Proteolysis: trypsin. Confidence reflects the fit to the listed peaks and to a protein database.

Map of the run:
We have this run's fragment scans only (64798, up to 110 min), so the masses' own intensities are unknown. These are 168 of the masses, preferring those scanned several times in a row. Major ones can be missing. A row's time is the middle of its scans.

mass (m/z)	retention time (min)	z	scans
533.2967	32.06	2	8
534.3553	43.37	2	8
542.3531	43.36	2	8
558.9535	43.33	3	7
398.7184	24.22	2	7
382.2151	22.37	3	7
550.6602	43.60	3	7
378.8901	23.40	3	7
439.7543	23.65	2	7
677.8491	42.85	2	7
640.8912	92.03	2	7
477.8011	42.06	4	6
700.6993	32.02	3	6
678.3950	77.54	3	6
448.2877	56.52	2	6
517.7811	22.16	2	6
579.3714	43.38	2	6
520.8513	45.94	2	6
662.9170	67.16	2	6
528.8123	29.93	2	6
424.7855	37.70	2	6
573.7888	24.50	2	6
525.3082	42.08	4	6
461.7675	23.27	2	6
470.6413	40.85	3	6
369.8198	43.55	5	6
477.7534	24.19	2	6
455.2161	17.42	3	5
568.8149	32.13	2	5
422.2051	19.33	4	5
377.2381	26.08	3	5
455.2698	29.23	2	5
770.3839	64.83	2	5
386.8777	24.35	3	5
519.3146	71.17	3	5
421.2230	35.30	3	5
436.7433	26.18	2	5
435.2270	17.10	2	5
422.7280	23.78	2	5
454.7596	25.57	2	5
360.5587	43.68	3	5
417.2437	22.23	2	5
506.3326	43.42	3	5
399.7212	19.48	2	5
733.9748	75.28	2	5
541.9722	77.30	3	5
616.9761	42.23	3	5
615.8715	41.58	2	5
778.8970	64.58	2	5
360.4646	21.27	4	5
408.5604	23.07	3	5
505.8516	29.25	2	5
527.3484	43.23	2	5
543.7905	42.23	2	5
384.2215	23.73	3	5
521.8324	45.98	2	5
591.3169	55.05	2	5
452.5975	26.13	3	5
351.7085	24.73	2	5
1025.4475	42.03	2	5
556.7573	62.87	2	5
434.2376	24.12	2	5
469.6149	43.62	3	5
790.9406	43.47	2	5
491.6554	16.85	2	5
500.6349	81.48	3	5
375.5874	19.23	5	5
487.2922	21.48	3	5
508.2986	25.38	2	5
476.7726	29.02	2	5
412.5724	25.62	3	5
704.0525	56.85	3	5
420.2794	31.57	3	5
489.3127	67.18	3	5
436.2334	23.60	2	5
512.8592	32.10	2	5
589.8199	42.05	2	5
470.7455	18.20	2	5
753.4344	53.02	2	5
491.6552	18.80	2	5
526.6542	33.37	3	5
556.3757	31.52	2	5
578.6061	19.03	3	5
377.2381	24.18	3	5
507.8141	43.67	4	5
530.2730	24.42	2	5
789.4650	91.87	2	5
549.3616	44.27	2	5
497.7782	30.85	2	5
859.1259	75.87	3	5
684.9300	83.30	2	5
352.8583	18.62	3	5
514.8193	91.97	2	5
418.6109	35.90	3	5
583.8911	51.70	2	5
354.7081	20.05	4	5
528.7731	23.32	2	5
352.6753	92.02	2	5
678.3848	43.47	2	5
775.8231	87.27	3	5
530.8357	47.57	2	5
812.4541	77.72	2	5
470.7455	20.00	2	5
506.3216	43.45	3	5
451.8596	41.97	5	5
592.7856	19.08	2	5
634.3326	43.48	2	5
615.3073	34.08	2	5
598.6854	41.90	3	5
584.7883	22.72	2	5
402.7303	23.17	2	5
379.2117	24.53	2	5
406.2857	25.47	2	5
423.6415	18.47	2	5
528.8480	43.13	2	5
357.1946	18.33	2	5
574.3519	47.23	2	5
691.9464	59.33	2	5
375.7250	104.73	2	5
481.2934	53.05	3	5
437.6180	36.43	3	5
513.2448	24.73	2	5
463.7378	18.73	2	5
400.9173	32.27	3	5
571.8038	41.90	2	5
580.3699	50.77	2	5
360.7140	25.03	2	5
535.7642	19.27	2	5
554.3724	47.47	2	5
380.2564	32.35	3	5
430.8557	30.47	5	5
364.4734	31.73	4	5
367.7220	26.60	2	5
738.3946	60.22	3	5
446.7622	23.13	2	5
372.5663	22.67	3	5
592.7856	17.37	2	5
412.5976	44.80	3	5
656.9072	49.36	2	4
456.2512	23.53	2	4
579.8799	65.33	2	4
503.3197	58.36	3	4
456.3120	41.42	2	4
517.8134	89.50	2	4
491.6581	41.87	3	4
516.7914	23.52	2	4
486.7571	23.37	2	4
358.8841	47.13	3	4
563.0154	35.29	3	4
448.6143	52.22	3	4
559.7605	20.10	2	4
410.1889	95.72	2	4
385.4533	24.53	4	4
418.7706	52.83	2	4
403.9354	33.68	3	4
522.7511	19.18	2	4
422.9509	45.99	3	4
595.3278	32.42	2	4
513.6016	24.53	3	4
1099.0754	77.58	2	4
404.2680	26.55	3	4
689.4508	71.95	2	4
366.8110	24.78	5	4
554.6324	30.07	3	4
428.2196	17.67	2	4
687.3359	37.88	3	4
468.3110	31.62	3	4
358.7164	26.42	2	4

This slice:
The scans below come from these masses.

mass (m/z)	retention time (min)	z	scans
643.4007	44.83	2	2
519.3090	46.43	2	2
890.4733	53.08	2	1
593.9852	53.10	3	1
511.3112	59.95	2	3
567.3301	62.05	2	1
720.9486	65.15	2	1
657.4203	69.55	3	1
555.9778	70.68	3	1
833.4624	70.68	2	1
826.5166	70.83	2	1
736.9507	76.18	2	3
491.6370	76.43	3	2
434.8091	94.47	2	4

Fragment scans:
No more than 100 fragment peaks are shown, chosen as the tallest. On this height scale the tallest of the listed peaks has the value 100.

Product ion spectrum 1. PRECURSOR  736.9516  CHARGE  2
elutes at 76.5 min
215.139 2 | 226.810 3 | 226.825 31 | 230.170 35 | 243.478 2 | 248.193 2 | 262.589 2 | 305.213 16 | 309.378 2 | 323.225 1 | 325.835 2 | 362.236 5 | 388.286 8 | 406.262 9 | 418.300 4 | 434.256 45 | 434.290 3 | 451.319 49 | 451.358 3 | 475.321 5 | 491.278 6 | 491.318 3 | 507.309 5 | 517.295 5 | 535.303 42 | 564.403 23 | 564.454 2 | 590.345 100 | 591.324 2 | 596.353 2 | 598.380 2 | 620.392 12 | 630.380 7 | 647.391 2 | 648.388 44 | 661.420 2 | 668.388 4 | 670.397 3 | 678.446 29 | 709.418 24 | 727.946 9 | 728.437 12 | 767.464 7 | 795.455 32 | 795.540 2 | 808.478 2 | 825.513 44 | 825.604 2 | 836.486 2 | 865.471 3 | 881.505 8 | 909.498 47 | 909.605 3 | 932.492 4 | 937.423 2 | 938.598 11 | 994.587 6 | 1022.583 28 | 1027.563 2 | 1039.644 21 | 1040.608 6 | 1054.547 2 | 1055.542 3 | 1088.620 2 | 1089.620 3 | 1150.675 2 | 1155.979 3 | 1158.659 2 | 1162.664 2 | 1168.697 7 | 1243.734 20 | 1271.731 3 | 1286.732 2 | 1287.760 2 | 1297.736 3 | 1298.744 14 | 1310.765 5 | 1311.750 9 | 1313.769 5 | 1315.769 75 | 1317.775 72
Ranked matches:
* (+304.21)-ETIFNLK(+304.21), confident
Marked peaks: 451.32: y_1 | 909.50: b_5 | 434.26: b_1 | 825.51: y_4 | 648.39: b_3 | 535.30: b_2 | 795.46: b_4 | 678.45: y_3 | 1022.58: b_6 | 564.40: y_2 | 1039.64: y_6 | 305.21: intact tag | 728.44: p-17^2 | 620.39: a_3 | 938.60: y_5 | 406.26: a_1 | 727.95: p-18^2 | 881.51: a_5 | 767.46: a_4 | 630.38: b_3-18 | 994.59: a_6 | 507.31: a_2 | 517.30: b_2-18 | 434.29: y_1-17 | 215.14: int TI | 661.42: y_3-17

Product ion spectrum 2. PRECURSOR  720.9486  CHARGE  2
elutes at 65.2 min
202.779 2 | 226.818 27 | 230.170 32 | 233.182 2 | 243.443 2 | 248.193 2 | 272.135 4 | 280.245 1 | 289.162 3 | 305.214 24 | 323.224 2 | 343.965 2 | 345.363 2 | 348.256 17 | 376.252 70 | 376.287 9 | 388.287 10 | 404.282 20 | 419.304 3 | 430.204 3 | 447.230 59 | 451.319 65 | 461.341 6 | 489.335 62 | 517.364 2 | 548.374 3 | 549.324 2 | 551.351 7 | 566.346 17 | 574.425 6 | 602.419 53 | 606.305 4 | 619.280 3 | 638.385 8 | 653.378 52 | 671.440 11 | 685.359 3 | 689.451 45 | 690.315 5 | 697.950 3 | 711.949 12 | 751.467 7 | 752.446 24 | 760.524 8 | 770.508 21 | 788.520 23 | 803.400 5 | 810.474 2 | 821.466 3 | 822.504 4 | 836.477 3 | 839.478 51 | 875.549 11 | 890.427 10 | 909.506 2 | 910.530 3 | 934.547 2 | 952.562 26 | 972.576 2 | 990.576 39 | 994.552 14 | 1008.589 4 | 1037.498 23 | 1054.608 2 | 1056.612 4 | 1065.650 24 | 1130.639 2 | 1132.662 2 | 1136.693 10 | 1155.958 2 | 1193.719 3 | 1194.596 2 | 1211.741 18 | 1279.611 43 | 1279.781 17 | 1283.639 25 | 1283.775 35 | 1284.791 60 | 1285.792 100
Ranked matches:
* (+304.21)-ALLSVSDK(+304.21), confident
Marked peaks: 376.25: b_1 | 451.32: y_1 | 489.34: b_2 | 602.42: b_3 | 653.38: y_3 | 839.48: y_5 | 689.45: b_4 | 990.58: b_7 | 952.56: y_6 | 305.21: intact tag | 1065.65: y_7 | 752.45: y_4 | 788.52: b_5 | 770.51: b_5-18 | 348.26: a_1 | 566.35: y_2 | 711.95: p-18^2 | 875.55: b_6 | 671.44: b_4-18 | 760.52: a_5 | 574.43: a_3 | 461.34: a_2 | 821.47: y_5-18 | 972.58: b_7-18 | 549.32: y_2-17 | 934.55: y_6-18
Likely interfering peptide: (+304.21)-VFSLAGDASNR (2+), giving 289.16: y_2 | 447.23: y_4 | 551.35: b_2 | 619.28: y_6 | 638.39: b_3 | 690.32: y_7 | 751.47: b_4 | 803.40: y_8 | 822.50: b_5 | 890.43: y_9 | 994.55: b_7 | 1037.50: y_10

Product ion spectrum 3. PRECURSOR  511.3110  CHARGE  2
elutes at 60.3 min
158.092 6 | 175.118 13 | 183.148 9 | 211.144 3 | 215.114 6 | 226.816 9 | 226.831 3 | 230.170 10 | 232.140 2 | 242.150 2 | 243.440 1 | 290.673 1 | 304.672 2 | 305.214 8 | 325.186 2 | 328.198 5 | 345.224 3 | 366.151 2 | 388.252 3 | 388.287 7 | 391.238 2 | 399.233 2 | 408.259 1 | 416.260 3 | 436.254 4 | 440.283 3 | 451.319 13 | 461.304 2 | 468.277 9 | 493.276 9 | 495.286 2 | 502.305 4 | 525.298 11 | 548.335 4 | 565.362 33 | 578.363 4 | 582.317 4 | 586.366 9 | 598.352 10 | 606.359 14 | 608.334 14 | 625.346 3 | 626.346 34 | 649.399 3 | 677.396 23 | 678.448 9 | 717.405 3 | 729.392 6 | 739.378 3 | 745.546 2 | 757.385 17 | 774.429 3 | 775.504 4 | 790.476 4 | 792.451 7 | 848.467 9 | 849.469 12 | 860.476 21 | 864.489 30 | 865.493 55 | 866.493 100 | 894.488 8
Ranked matches:
* (+304.21)-MGLALGR, confident
Marked peaks: 677.40: b_4 | 606.36: b_3 | 175.12: y_1 | 493.28: b_2 | 586.37: y_6 | 305.21: intact tag | 158.09: y_1-17 | 215.11: y_2-17 | 328.20: y_3-17 | 436.25: b_1 | 502.31: p-18^2 | 578.36: a_3 | 790.48: b_5 | 416.26: y_4 | 345.22: y_3 | 649.40: a_4 | 232.14: y_2 | 399.23: y_4-17 | 408.26: a_1

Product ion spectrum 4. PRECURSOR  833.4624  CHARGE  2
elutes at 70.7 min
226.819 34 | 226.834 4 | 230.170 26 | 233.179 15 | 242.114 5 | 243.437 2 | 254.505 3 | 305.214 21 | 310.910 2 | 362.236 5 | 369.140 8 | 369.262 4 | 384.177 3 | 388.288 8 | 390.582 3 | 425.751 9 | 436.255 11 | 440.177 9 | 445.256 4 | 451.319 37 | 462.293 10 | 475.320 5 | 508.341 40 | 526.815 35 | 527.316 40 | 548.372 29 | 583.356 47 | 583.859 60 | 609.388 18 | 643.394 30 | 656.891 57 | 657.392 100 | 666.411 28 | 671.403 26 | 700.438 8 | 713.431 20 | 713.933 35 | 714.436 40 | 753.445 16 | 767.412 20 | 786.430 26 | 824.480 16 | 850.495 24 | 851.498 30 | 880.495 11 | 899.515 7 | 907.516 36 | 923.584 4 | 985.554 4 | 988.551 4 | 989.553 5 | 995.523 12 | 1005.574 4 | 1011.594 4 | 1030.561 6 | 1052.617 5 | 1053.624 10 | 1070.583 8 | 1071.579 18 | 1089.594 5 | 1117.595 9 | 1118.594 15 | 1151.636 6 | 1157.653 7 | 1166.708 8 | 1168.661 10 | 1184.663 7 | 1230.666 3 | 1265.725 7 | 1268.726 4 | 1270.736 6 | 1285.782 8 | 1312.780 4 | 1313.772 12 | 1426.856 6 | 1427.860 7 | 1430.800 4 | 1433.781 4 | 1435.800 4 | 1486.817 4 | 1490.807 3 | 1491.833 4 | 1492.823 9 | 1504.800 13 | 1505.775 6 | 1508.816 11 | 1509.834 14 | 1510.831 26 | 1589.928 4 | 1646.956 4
Ranked matches:
* (+304.21)-MTVMIN(+0.98)GYK(+304.21), likely
Marked peaks: 451.32: y_1 | 671.40: y_3 | 786.43: y_4 | 305.21: intact tag | 767.41: b_4 | 995.52: b_6 | 436.26: b_1 | 880.50: b_5 | 899.52: y_5 | 1030.56: y_6 | 1230.67: y_8

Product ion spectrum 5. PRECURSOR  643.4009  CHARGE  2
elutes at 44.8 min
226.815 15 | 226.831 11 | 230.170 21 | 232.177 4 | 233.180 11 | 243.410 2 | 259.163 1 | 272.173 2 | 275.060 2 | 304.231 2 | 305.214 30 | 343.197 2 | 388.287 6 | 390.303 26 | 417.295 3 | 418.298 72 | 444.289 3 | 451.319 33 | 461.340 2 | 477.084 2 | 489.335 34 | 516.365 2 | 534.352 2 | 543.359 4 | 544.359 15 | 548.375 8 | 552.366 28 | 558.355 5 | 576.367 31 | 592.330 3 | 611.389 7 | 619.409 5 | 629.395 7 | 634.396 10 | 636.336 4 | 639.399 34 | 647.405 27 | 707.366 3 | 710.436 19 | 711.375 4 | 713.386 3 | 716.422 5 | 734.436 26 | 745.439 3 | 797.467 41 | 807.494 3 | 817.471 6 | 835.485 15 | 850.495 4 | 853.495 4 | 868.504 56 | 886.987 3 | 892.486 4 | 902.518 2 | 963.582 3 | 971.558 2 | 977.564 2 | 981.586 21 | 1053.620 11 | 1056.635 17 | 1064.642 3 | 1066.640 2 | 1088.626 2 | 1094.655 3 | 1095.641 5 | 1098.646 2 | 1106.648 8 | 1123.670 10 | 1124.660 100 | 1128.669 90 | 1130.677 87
Ranked matches:
* (+304.21)-LASASTK(+304.21), confident
Marked peaks: 418.30: b_1 | 868.50: y_6 | 797.47: y_5 | 639.40: y_3 | 489.34: b_2 | 451.32: y_1 | 576.37: b_3 | 305.21: intact tag | 552.37: y_2 | 647.41: b_4 | 734.44: b_5 | 390.30: a_1 | 710.44: y_4 | 835.49: b_6 | 634.40: p-18^2 | 548.38: a_3 | 629.40: b_4-18 | 817.47: b_6-18 | 619.41: a_4 | 558.36: b_3-18 | 716.42: b_5-18 | 850.50: y_6-18 | 461.34: a_2 | 534.35: y_2-18

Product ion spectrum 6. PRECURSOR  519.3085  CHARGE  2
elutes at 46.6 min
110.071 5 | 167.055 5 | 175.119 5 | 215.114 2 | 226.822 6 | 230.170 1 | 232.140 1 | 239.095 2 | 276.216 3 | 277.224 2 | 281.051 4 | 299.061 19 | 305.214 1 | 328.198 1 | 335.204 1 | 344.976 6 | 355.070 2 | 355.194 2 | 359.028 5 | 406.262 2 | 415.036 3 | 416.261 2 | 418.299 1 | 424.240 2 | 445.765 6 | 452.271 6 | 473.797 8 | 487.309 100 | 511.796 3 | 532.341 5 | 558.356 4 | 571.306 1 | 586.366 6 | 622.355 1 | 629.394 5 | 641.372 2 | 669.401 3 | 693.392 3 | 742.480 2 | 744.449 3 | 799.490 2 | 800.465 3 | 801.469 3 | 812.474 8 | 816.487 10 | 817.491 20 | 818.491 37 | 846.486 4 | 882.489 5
Compared with scan 3, the neutral mass is about 16.00 Da heavier. Shared peaks include that scan's y_1, y_2, y_4 and y_6. Moved by the same mass: that scan's b_3 to 622.36, b_4 to 693.39.
Ranked matches:
* (+304.21)-M(+15.99)GLALGR, probable
Marked peaks: 487.31: p-64^2 | 586.37: y_6 | 175.12: y_1 | 629.39: b_4-64 | 558.36: b_3-64 | 693.39: b_4 | 215.11: y_2-17 | 742.48: b_5-64 | 416.26: y_4 | 305.21: intact tag | 622.36: b_3 | 328.20: y_3-17 | 232.14: y_2

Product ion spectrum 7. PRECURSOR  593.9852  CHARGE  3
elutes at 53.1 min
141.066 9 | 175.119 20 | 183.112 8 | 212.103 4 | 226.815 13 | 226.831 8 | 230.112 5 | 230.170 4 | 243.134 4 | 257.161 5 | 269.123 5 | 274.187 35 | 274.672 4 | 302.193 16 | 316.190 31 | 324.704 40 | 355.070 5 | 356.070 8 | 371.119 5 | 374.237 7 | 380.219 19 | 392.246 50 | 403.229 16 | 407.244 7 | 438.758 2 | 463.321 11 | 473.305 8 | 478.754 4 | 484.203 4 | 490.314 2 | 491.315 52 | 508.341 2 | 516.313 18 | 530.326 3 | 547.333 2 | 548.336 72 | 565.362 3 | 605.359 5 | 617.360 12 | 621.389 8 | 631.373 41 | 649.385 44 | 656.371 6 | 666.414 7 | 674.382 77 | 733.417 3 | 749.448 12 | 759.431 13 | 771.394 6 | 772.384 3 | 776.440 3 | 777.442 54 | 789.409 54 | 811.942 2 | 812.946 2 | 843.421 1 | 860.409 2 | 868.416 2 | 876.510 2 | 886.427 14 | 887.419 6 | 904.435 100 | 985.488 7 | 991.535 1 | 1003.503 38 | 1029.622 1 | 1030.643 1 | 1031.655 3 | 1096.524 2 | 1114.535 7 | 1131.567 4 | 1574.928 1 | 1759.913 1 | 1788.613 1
Ranked matches:
* (+304.21)-SVGTQVDDGTLEVR, confident
Marked peaks: 904.44: y_8 | 674.38: y_6 | 548.34: b_3 | 777.44: b_5 | 789.41: y_7 | 491.32: b_2 | 392.25: b_1 | 649.39: b_4 | 631.37: b_4-18 | 1003.50: y_9 | 274.19: y_2 | 175.12: y_1 | 516.31: y_4 | 403.23: y_3 | 886.43: y_8-18 | 759.43: b_5-18 | 749.45: a_5 | 617.36: y_5 | 463.32: a_2 | 473.31: b_2-18 | 621.39: a_4 | 1114.54: y_10-17 | 985.49: y_9-18 | 771.39: y_7-18 | 656.37: y_6-18 | 230.11: int TQ | 257.16: y_2-17 | 1131.57: y_10 | 212.10: int TQ-18 | 243.13: int LE | 530.33: b_3-18 | 772.38: y_7-17 | 876.51: b_6 | 991.54: b_7

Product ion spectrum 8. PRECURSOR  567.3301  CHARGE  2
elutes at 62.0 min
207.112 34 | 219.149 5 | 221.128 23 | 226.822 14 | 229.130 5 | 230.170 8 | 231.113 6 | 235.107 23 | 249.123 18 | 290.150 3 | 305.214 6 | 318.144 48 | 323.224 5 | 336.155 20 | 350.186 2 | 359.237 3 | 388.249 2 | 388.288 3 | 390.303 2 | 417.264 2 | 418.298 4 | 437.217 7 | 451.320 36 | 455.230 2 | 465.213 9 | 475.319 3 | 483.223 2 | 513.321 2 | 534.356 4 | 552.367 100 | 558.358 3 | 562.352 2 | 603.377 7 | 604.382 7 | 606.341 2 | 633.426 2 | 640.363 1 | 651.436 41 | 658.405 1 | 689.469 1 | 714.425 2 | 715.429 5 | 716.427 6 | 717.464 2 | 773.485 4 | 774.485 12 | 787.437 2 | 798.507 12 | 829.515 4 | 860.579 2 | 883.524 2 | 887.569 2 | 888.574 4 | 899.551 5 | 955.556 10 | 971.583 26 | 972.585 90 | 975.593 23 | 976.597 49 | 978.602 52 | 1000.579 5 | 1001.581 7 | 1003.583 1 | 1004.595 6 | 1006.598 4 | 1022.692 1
Ranked matches:
* SFTFVTK(+304.21), confident
Marked peaks: 552.37: y_2 | 318.14: b_3-18 | 651.44: y_3 | 451.32: y_1 | 207.11: a_2 | 221.13: int FT-28 | 235.11: b_2 | 336.16: b_3 | 249.12: int FT | 798.51: y_4 | 465.21: b_4-18 | 231.11: int FT-18 | 305.21: intact tag | 899.55: y_5 | 534.36: y_2-18 | 633.43: y_3-18 | 455.23: a_4 | 483.22: b_4

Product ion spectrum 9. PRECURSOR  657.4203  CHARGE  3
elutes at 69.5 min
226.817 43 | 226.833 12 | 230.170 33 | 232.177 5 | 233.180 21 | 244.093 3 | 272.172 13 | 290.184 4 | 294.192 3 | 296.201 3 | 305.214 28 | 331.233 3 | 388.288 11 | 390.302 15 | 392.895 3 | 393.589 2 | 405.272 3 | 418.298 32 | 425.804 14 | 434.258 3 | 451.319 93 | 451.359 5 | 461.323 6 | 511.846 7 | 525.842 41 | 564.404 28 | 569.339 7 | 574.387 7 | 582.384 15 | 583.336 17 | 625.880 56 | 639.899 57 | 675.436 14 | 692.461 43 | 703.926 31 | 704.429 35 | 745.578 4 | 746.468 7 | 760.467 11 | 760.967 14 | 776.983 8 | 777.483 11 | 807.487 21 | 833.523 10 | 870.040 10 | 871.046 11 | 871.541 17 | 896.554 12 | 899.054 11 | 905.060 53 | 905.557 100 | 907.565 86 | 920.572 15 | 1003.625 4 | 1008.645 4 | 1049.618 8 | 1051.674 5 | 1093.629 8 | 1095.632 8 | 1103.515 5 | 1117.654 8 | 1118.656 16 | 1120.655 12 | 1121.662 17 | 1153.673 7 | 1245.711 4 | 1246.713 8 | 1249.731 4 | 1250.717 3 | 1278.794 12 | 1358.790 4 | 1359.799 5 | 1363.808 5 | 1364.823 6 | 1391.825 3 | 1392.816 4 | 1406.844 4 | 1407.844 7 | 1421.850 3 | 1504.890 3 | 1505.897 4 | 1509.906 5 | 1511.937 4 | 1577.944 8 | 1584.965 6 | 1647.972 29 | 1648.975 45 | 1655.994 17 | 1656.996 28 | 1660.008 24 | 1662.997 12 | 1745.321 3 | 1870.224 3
Ranked matches:
* (+304.21)-LK(+304.21)AELDQIK(+304.21), confident
Marked peaks: 451.32: y_1 | 639.90: b_6^2 | 692.46: y_3 | 525.84: b_4^2 | 704.43: b_7^2 13C | 418.30: b_1 | 703.93: b_7^2 | 564.40: y_2 | 305.21: intact tag | 807.49: y_4 | 1121.66: y_7 13C | 390.30: a_1 | 920.57: y_5 | 582.38: b_5^2 | 675.44: y_3-17 | 760.97: b_8^2 13C | 425.80: b_2^2 | 1120.66: y_7 | 1278.79: b_6 | 760.47: b_8^2 | 777.48: y_8^2 13C | 1049.62: y_6 | 776.98: y_8^2 | 746.47: int K(+304.21)AEL | 461.32: b_3^2 | 1406.84: b_7

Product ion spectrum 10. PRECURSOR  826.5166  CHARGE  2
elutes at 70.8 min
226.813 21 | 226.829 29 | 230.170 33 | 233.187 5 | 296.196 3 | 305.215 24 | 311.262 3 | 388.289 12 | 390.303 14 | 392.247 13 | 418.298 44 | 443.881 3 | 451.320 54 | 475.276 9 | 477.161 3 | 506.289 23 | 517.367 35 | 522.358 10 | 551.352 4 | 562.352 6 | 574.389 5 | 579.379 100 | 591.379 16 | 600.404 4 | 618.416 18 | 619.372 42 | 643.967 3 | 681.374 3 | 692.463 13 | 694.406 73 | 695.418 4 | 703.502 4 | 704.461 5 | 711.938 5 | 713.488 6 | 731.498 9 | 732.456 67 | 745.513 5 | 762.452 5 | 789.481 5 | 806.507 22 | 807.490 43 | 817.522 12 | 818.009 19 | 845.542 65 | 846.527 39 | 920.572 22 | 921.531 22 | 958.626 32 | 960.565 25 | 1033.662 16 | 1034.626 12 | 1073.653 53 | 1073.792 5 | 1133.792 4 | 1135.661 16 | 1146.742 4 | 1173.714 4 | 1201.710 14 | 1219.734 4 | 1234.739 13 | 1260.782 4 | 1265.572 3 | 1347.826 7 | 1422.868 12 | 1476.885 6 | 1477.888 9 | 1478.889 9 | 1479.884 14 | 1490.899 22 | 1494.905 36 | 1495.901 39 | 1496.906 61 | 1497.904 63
Ranked matches:
* (+304.21)-LVTIDNIQK(+304.21), confident
Marked peaks: 579.38: y_2 | 451.32: y_1 | 1073.65: b_7 | 418.30: b_1 | 846.53: b_5 | 517.37: b_2 | 960.57: b_6 | 305.22: intact tag | 806.51: y_4 | 921.53: y_5 | 818.01: p-17^2 | 618.42: b_3 | 1135.66: y_7 | 390.30: a_1 | 1201.71: b_8 | 1234.74: y_8 | 692.46: y_3 | 1034.63: y_6 | 731.50: b_4 | 562.35: y_2-17 | 713.49: b_4-18 | 789.48: y_4-17 | 703.50: a_4 | 1173.71: a_8 | 600.40: b_3-18

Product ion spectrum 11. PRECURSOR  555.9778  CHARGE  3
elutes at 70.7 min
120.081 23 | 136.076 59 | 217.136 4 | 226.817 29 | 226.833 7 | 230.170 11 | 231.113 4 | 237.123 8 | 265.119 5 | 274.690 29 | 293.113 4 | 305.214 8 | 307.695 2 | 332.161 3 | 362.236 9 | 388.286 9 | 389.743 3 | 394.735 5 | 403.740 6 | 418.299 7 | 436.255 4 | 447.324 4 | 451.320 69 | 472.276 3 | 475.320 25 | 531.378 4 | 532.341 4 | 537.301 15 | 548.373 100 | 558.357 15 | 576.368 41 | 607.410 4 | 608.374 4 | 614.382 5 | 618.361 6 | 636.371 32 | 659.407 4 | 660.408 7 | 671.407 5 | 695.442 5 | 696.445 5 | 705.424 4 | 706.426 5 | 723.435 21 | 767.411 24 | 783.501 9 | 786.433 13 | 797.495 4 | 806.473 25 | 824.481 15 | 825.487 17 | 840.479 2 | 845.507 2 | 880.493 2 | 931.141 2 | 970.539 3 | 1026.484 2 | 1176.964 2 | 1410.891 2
Ranked matches:
* (+304.21)-MTVMIN(+0.98)GYK(+304.21), probable
Marked peaks: 451.32: y_1 | 136.08: Imm-Y | 636.37: b_3 | 767.41: b_4 | 537.30: b_2 | 786.43: y_4 | 305.21: intact tag | 618.36: b_3-18 | 671.41: y_3 | 614.38: y_2 | 608.37: a_3 | 436.26: b_1 | 332.16: int TVM | 307.70: y_2^2 | 880.49: b_5

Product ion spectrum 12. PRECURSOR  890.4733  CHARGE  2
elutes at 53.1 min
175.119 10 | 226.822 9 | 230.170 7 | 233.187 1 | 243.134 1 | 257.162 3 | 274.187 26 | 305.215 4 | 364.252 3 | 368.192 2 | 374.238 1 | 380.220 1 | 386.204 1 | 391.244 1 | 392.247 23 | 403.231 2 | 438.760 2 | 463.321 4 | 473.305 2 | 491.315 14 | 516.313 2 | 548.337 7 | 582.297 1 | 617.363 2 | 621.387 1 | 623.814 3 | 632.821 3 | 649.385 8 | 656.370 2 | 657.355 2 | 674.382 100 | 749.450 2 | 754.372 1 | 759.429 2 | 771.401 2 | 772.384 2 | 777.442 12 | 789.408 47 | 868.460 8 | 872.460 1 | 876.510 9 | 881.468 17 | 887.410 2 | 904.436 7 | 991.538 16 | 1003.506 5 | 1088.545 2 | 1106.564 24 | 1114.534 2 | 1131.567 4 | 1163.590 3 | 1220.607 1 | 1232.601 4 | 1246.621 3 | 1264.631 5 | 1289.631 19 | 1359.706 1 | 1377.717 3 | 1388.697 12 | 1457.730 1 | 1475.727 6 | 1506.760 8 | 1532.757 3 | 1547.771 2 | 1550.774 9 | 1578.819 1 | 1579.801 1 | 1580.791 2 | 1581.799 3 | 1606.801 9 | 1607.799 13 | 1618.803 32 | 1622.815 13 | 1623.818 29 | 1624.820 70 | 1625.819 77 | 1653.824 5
The same neutral mass as scan 7, at another charge and at about the same time. Recurring here: scan 7's y_3, y_4, y_5, y_6, y_7, y_8, y_9 and y_10.
Ranked matches:
* (+304.21)-SVGTQVDDGTLEVR, confident
Marked peaks: 674.38: y_6 | 789.41: y_7 | 274.19: y_2 | 1106.56: b_8 | 392.25: b_1 | 1289.63: y_12 | 881.47: p-18^2 | 991.54: b_7 | 491.32: b_2 | 1388.70: y_13 | 777.44: b_5 | 175.12: y_1 | 876.51: b_6 | 649.39: b_4 | 1506.76: b_12 | 548.34: b_3 | 904.44: y_8 | 1003.51: y_9 | 1264.63: b_10 | 463.32: a_2 | 1232.60: y_11 | 305.22: intact tag | 1131.57: y_10 | 1163.59: b_9 | 1377.72: b_11 | 257.16: y_2-17 | 364.25: a_1 | 1246.62: b_10-18 | 1114.53: y_10-17 | 473.31: b_2-18 | 771.40: y_7-18 | 516.31: y_4 | 749.45: a_5 | 887.41: y_8-17 | 1088.55: b_8-18 | 656.37: y_6-18 | 403.23: y_3 | 772.38: y_7-17 | 657.36: y_6-17 | 617.36: y_5 | 759.43: b_5-18 | 243.13: int LE | 386.20: y_3-17 | 1359.71: b_11-18 | 621.39: a_4

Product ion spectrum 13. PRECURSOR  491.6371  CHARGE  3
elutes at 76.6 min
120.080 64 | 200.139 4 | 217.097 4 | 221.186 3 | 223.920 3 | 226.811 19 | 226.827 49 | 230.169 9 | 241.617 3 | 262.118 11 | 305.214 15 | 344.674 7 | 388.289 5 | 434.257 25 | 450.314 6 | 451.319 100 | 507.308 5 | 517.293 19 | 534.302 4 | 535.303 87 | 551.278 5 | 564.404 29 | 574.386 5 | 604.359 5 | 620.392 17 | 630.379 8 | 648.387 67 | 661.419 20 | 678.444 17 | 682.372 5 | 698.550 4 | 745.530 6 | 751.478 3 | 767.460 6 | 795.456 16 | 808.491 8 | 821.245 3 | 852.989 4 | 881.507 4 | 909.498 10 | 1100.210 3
The same neutral mass as scan 1, in a different charge state and at about the same time. The peaks in common include scan 1's b_1, b_2, b_3, b_4, b_5, y_1, y_2 and y_3.
Ranked matches:
* (+304.21)-ETIFNLK(+304.21), confident
Marked peaks: 451.32: y_1 | 535.30: b_2 | 648.39: b_3 | 120.08: Imm-F | 564.40: y_2 | 434.26: b_1 | 661.42: y_3-17 | 517.29: b_2-18 | 678.44: y_3 | 620.39: a_3 | 795.46: b_4 | 305.21: intact tag | 262.12: int FN | 909.50: b_5 | 630.38: b_3-18 | 808.49: y_4-17 | 767.46: a_4 | 507.31: a_2 | 881.51: a_5

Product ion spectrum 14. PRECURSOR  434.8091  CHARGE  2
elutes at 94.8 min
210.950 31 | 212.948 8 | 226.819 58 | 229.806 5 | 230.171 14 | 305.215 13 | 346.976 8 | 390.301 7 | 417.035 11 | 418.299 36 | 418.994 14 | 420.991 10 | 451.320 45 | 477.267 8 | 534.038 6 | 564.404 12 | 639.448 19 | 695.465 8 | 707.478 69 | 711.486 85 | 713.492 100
Ranked matches: unknown

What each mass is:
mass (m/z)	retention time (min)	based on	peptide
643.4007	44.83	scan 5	(+304.21)-LASASTK(+304.21)
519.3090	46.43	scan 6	(+304.21)-M(+15.99)GLALGR
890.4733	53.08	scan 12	(+304.21)-SVGTQVDDGTLEVR
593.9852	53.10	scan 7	(+304.21)-SVGTQVDDGTLEVR
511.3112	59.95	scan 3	(+304.21)-MGLALGR
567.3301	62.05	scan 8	SFTFVTK(+304.21)
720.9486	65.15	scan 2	(+304.21)-ALLSVSDK(+304.21)
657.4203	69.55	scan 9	(+304.21)-LK(+304.21)AELDQIK(+304.21)
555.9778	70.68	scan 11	(+304.21)-MTVMIN(+0.98)GYK(+304.21)
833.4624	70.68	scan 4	(+304.21)-MTVMIN(+0.98)GYK(+304.21) (uncertain)
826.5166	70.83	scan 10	(+304.21)-LVTIDNIQK(+304.21)
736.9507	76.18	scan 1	(+304.21)-ETIFNLK(+304.21)
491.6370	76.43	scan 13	(+304.21)-ETIFNLK(+304.21)
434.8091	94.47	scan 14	unlabelled